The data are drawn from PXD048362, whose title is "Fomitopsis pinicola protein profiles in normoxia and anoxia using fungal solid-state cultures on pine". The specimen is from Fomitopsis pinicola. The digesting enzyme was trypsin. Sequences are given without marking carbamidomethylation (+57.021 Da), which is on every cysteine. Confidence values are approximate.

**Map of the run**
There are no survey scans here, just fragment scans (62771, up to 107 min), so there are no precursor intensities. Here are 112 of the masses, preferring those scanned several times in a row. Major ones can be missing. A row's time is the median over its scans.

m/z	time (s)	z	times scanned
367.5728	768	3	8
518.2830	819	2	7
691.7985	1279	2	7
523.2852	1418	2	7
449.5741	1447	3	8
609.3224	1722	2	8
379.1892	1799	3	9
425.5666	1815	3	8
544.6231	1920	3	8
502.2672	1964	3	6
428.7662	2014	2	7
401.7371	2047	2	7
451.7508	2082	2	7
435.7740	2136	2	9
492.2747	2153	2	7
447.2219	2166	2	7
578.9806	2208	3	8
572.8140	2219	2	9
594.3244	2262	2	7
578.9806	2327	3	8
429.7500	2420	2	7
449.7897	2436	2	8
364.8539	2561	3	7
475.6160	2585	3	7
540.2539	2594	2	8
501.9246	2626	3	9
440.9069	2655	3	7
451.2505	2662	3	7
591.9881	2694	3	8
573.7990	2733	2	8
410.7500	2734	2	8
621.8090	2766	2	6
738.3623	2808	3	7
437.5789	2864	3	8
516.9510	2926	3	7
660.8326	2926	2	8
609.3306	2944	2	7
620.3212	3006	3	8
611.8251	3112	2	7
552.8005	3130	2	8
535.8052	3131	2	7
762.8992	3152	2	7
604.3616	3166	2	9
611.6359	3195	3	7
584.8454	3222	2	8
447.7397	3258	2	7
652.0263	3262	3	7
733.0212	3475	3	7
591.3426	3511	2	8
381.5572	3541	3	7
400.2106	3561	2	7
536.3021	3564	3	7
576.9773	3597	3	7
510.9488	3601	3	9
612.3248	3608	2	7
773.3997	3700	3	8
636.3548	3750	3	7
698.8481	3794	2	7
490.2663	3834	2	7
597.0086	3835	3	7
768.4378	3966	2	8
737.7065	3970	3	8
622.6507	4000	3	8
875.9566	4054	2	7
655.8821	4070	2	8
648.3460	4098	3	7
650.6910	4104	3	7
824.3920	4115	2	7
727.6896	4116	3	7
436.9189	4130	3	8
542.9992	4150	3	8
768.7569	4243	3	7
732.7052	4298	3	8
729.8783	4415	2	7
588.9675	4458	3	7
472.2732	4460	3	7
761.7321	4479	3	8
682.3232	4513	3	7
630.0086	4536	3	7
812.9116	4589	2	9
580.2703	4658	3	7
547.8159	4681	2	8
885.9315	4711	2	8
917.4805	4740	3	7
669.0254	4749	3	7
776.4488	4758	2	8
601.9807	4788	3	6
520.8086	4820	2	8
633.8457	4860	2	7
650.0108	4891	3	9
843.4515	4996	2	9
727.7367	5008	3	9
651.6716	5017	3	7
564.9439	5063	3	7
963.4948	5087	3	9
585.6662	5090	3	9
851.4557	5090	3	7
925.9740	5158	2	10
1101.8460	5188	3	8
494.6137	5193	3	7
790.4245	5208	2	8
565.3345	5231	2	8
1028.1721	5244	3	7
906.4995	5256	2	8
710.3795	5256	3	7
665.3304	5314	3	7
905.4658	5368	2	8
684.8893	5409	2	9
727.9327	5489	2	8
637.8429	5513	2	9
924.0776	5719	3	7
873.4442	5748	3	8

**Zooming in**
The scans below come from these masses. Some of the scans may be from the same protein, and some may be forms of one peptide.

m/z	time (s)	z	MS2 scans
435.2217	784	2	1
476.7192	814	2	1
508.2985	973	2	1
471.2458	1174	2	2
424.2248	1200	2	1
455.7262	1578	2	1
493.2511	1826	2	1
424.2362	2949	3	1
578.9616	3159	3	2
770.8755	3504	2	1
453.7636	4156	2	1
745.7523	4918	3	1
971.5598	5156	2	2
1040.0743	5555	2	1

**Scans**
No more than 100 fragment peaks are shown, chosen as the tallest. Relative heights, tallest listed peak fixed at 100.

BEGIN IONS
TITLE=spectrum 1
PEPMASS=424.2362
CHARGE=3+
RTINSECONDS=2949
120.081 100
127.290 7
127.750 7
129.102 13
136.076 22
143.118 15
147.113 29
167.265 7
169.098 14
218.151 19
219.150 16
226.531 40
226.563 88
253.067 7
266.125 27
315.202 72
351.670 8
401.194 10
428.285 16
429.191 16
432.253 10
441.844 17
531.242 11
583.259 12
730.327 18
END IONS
Peak assignments: y1 +K (147.113) | y2 +A (218.151) | y3 +P (315.202) | y4 +I (428.285) | b3 +GAH (266.125) | b4 +Y (429.191) | b6 +PG (583.259) | b7 +F (730.327) | y1-H2O (129.102) | a4 (401.194) | internal PA (169.098) | immonium F (120.081) | immonium Y (136.076)
Best match: GAHYPGFLIPAK - 0.99
From: Amidohydrolase-related domain-containing protein (FOMPIDRAFT_88546, S8FDT7, Fomitopsis schrenkii)

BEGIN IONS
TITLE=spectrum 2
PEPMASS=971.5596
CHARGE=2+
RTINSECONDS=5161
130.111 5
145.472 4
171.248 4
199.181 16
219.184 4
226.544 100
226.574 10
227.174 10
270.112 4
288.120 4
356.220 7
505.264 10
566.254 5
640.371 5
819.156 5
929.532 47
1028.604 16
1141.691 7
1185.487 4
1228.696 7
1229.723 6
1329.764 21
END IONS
Peak assignments: y4 (505.264) | y8 (929.532) | y9 +V (1028.604) | y10 +L (1141.691) | y12 +TS (1329.764) | b2 +II (227.174) | b3 +E (356.220) | a2 (199.181) | internal ETG-H2O (270.112) | internal ETG (288.120)
Best match: IIETGVTSLVPTIITQEK - 0.90
From: Amidohydrolase-related domain-containing protein (FOMPIDRAFT_88546, S8FDT7, Fomitopsis schrenkii)

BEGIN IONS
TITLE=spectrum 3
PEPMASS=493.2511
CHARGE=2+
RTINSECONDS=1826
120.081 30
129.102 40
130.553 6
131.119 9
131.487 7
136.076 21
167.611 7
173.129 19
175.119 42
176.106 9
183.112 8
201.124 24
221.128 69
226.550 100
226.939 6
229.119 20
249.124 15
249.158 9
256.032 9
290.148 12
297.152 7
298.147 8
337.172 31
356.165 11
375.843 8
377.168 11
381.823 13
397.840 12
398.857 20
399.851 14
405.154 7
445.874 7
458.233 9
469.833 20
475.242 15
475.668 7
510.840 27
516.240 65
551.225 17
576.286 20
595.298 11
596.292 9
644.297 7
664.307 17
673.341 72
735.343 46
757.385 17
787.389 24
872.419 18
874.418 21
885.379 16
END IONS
Peak assignments: y1 +R (175.119) | y2 +D (290.148) | y4 +PE (516.240) | y5 +Q (644.297) | y6 +L (757.385) | y7 +D (872.419) | b2 +LD (229.119) | a2 (201.124)
Best match: LDLQPEDR - 0.99
From: sphingolipid C(9)-methyltransferase (FOMPIDRAFT_1044244, S8F2T0, Fomitopsis schrenkii)

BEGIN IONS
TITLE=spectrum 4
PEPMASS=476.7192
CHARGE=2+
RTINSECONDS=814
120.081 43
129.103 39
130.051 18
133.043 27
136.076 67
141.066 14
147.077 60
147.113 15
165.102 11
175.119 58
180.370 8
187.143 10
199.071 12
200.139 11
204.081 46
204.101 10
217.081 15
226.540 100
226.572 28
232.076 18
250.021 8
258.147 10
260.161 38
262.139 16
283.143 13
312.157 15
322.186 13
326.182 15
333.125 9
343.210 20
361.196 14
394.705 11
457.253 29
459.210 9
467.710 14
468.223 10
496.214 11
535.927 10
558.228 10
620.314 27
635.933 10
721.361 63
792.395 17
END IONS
Peak assignments: y1 +R (175.119) | y3 +PA (343.210) | y4 +N (457.253) | y5 +Y (620.314) | y6 +T (721.361) | y7 +A (792.395) | b2 +CA (232.076) | b3 +T (333.125) | y3-NH3 (326.182) | a1 (133.043) | a2 (204.081) | parent-H2O^2 (467.710) | immonium Y (136.076)
Best match: CATYNPAR - 0.99
From: Amidohydrolase-related domain-containing protein (FOMPIDRAFT_88546, S8FDT7, Fomitopsis schrenkii)

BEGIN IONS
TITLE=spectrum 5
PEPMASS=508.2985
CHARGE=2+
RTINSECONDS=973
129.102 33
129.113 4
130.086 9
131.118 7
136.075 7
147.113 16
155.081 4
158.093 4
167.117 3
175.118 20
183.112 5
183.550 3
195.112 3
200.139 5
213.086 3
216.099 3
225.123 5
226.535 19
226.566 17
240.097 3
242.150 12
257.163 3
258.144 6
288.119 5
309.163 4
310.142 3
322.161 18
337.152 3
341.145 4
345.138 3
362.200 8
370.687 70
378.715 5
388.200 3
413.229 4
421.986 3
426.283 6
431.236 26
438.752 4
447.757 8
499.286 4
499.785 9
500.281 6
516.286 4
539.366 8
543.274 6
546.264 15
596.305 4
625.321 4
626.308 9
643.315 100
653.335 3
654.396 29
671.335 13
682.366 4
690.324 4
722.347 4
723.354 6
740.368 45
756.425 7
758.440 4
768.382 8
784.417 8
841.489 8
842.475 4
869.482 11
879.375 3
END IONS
Peak assignments: y1 +K (147.113) | y3 +SQ (362.200) | b4 (426.283) | b5 +L (539.366) | b6 +D (654.396) | b8 +SQ (869.482) | y1-H2O (129.102) | y1-NH3 (130.086) | y2-H2O (257.163) | y2-NH3 (258.144) | a1 (129.113) | a8 (841.489) | parent-NH3^2 (499.785)
Best match: RGVILDSQK - 0.40
From: Amidohydrolase-related domain-containing protein (FOMPIDRAFT_88546, S8FDT7, Fomitopsis schrenkii), if the peptide is right

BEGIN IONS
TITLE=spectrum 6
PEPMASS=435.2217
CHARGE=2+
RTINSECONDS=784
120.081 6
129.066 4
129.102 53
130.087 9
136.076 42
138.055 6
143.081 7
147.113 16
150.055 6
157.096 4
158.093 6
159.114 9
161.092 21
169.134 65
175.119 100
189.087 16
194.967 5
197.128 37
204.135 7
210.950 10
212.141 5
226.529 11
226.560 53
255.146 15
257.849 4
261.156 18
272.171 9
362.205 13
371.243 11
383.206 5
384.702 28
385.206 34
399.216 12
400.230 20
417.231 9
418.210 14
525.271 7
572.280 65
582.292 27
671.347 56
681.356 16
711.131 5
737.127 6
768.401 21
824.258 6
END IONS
Peak assignments: y1 +K (147.113) | y2 +G (204.135) | y3 +G (261.156) | y4 +T (362.205) | y5 +Y (525.271) | y6 +G (582.292) | y7 +V (681.356) | y8 +S (768.401) | y8^2 (384.702) | b2 +TS (189.087) | y1-H2O (129.102) | y1-NH3 (130.087) | a2 (161.092) | immonium Y (136.076)
Best match: TSVGYTGGK - 0.99
From: peptide-methionine (S)-S-oxide reductase (FOMPIDRAFT_1023978, S8FNS7, Fomitopsis schrenkii)

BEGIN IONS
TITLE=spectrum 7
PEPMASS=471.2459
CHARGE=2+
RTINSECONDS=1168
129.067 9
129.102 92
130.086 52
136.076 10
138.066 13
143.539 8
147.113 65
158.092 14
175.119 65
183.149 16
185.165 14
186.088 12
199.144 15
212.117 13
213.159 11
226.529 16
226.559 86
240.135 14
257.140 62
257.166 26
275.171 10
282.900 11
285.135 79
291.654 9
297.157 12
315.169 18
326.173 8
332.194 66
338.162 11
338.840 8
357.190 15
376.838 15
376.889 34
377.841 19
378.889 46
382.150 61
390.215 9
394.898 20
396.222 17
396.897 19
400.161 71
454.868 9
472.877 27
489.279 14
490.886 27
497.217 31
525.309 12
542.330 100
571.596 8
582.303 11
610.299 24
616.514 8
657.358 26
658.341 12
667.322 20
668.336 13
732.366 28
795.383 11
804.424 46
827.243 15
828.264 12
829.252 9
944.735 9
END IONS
Peak assignments: y1 +K (147.113) | y2 +Q (275.171) | y3 +G (332.194) | y5 +PI (542.330) | y6 +D (657.358) | y7 +F (804.424) | b2 +HF (285.135) | b3 +D (400.161) | b4 +P (497.217) | b5 +I (610.299) | b6 +G (667.322) | b7 +Q (795.383) | y1-H2O (129.102) | y1-NH3 (130.086) | y3-NH3 (315.169) | y5-NH3 (525.309) | b3-H2O (382.150) | a2 (257.140) | a5 (582.303) | internal GQ-CO (158.092) | internal GQ (186.088) | internal DPI (326.173) | internal PIGQ (396.222)
Best match: HFDPIGQK - 0.99
From: peptide-methionine (S)-S-oxide reductase (FOMPIDRAFT_1023978, S8FNS7, Fomitopsis schrenkii)

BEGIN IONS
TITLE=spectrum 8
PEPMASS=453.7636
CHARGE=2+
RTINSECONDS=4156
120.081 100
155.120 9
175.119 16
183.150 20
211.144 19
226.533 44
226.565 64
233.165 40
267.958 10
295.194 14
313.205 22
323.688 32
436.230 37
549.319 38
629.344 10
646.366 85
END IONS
Peak assignments: y1 +R (175.119) | y3 +FN (436.230) | y4 +L (549.319) | y5 +P (646.366) | y5^2 (323.688) | y5-NH3 (629.344) | a2 (233.165) | internal LP-CO (183.150) | internal LP (211.144) | immonium F (120.081)
Best match: FLPLFNR - 0.98
From: sphingolipid C(9)-methyltransferase (FOMPIDRAFT_1044244, S8F2T0, Fomitopsis schrenkii)

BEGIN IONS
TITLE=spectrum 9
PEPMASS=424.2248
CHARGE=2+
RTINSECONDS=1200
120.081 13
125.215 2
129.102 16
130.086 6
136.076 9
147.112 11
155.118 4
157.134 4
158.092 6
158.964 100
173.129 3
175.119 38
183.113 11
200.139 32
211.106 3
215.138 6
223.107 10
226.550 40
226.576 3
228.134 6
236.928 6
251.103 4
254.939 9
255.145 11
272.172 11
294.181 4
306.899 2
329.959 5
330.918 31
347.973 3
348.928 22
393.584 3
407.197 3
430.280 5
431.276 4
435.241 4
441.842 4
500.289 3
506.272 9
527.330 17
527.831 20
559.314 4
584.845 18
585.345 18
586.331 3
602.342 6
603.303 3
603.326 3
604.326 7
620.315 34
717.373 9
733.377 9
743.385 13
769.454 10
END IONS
Peak assignments: y1 +R (175.119) | y2 +P (272.172) | y4 +AY (506.272) | y5 +N (620.315) | b2 +NL (228.134) | y1-NH3 (158.092) | y2-NH3 (255.145) | b2-NH3 (211.106) | a2 (200.139) | immonium Y (136.076)
Best match: NLNAYPR - 0.95
From: sphingolipid C(9)-methyltransferase (FOMPIDRAFT_1044244, S8F2T0, Fomitopsis schrenkii)

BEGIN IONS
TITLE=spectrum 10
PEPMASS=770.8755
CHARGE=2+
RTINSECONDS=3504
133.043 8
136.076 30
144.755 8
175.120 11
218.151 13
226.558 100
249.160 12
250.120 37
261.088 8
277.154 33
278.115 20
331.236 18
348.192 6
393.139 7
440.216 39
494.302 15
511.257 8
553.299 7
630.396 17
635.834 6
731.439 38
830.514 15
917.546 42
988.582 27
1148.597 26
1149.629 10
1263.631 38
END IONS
Peak assignments: y1 +R (175.120) | y6 (630.396) | y7 +T (731.439) | y8 +V (830.514) | y9 +S (917.546) | y10 +A (988.582) | y12 +DC (1263.631) | b2 +NY (278.115) | b3 +D (393.139) | b2-NH3 (261.088) | a2 (250.120) | immonium C(cam) (133.043) | immonium Y (136.076)
Best match: NYDCASVTGLTLAR - 0.99
From: sphingolipid C(9)-methyltransferase (FOMPIDRAFT_1044244, S8F2T0, Fomitopsis schrenkii)

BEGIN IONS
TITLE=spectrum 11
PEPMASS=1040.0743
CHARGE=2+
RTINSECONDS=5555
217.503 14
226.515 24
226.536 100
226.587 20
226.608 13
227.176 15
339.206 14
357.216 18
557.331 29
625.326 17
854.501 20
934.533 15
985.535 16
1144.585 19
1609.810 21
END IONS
Peak assignments: y5 (557.331) | y8 +PSI (854.501) | y9 +M (985.535) | b2 +II (227.176)
Best match: IITAAPEIEGVMPSIPELAK - 0.60
From: Amidohydrolase-related domain-containing protein (FOMPIDRAFT_88546, S8FDT7, Fomitopsis schrenkii), if the peptide is right

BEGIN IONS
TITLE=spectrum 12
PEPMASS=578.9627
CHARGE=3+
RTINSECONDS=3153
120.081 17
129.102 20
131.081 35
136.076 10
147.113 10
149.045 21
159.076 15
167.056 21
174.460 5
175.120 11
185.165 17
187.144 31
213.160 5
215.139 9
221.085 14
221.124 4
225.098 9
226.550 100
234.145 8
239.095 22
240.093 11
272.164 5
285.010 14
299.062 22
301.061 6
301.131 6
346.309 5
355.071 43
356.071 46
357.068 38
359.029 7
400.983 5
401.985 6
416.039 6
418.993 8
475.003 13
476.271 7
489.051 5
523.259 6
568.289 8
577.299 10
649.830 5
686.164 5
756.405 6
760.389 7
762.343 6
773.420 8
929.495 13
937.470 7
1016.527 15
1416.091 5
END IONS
Peak assignments: y1 +K (147.113) | y2 +S (234.145) | y4 +EI (476.271) | y8 (929.495) | y9 +S (1016.527) | y10^2 +H (577.299) | b2 +SA (159.076) | b3 +I (272.164) | y1-H2O (129.102) | y10-H2O^2 (568.289) | a2 (131.081) | immonium F (120.081) | immonium Y (136.076)
Best match: SAIFYHSPDQLEISK - 0.99
From: peptide-methionine (S)-S-oxide reductase (FOMPIDRAFT_1023978, S8FNS7, Fomitopsis schrenkii)

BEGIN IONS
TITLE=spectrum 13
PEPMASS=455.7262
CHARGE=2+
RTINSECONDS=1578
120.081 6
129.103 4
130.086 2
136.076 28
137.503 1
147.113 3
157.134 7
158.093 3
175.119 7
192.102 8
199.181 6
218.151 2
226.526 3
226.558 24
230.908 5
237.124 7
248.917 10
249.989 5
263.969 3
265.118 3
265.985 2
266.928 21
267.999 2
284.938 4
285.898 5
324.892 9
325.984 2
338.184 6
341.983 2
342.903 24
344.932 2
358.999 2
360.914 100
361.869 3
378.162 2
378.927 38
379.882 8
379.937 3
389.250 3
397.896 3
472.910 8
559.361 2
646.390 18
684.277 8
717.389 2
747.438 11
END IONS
Peak assignments: y1 +R (175.119) | y2 +Y (338.184) | y5 +CAD (684.277) | y1-NH3 (158.093) | a2 (199.181) | immonium Y (136.076)
Best match: ILCADYR - 0.85
From: sphingolipid C(9)-methyltransferase (FOMPIDRAFT_1044244, S8F2T0, Fomitopsis schrenkii)

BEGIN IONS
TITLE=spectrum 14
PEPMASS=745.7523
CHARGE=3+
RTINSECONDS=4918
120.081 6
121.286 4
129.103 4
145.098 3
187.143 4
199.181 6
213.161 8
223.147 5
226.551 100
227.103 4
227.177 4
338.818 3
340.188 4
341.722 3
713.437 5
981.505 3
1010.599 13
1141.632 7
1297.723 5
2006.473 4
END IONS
Peak assignments: y6 (713.437) | y9 +PSI (1010.599) | y10 +M (1141.632) | y12 +GV (1297.723) | b2 +II (227.177) | a2 (199.181) | internal PEI (340.188)
Best match: IITAAPEIEGVMPSIPELAKR - 0.90
From: Amidohydrolase-related domain-containing protein (FOMPIDRAFT_88546, S8FDT7, Fomitopsis schrenkii)

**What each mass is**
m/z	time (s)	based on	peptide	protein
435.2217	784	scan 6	TSVGYTGGK	peptide-methionine (S)-S-oxide reductase (S8FNS7)
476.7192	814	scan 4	CATYNPAR	Amidohydrolase-related domain-containing protein (S8FDT7)
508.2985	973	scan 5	RGVILDSQK (only a guess)	Amidohydrolase-related domain-containing protein (S8FDT7), if the peptide is right
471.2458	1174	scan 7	HFDPIGQK	peptide-methionine (S)-S-oxide reductase (S8FNS7)
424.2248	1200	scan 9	NLNAYPR	sphingolipid C(9)-methyltransferase (S8F2T0)
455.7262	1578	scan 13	ILCADYR	sphingolipid C(9)-methyltransferase (S8F2T0)
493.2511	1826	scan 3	LDLQPEDR	sphingolipid C(9)-methyltransferase (S8F2T0)
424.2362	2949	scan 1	GAHYPGFLIPAK	Amidohydrolase-related domain-containing protein (S8FDT7)
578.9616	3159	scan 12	SAIFYHSPDQLEISK	peptide-methionine (S)-S-oxide reductase (S8FNS7)
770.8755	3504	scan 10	NYDCASVTGLTLAR	sphingolipid C(9)-methyltransferase (S8F2T0)
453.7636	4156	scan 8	FLPLFNR	sphingolipid C(9)-methyltransferase (S8F2T0)
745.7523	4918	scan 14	IITAAPEIEGVMPSIPELAKR	Amidohydrolase-related domain-containing protein (S8FDT7)
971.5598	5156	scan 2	IIETGVTSLVPTIITQEK	Amidohydrolase-related domain-containing protein (S8FDT7)
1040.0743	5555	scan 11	IITAAPEIEGVMPSIPELAK (uncertain)	Amidohydrolase-related domain-containing protein (S8FDT7), if the peptide is right

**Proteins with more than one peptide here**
- Scans 1, 2, 4 and 14: 4 peptides of Amidohydrolase-related domain-containing protein (FOMPIDRAFT_88546, S8FDT7, Fomitopsis schrenkii). These scans cover residues 99-116, 153-164, 197-217 and 451-458 of its 500 residues. Scans 5 and 11 may belong here too.
- Scans 3, 8, 9, 10 and 13: 5 peptides of sphingolipid C(9)-methyltransferase (FOMPIDRAFT_1044244, S8F2T0, Fomitopsis schrenkii). These scans cover residues 50-56, 233-240, 258-271, 293-299 and 458-464 of its 486 residues.
- Scans 6, 7 and 12: 3 peptides of peptide-methionine (S)-S-oxide reductase (FOMPIDRAFT_1023978, S8FNS7, Fomitopsis schrenkii). These scans cover residues 38-46, 108-122 and 132-139 of its 177 residues.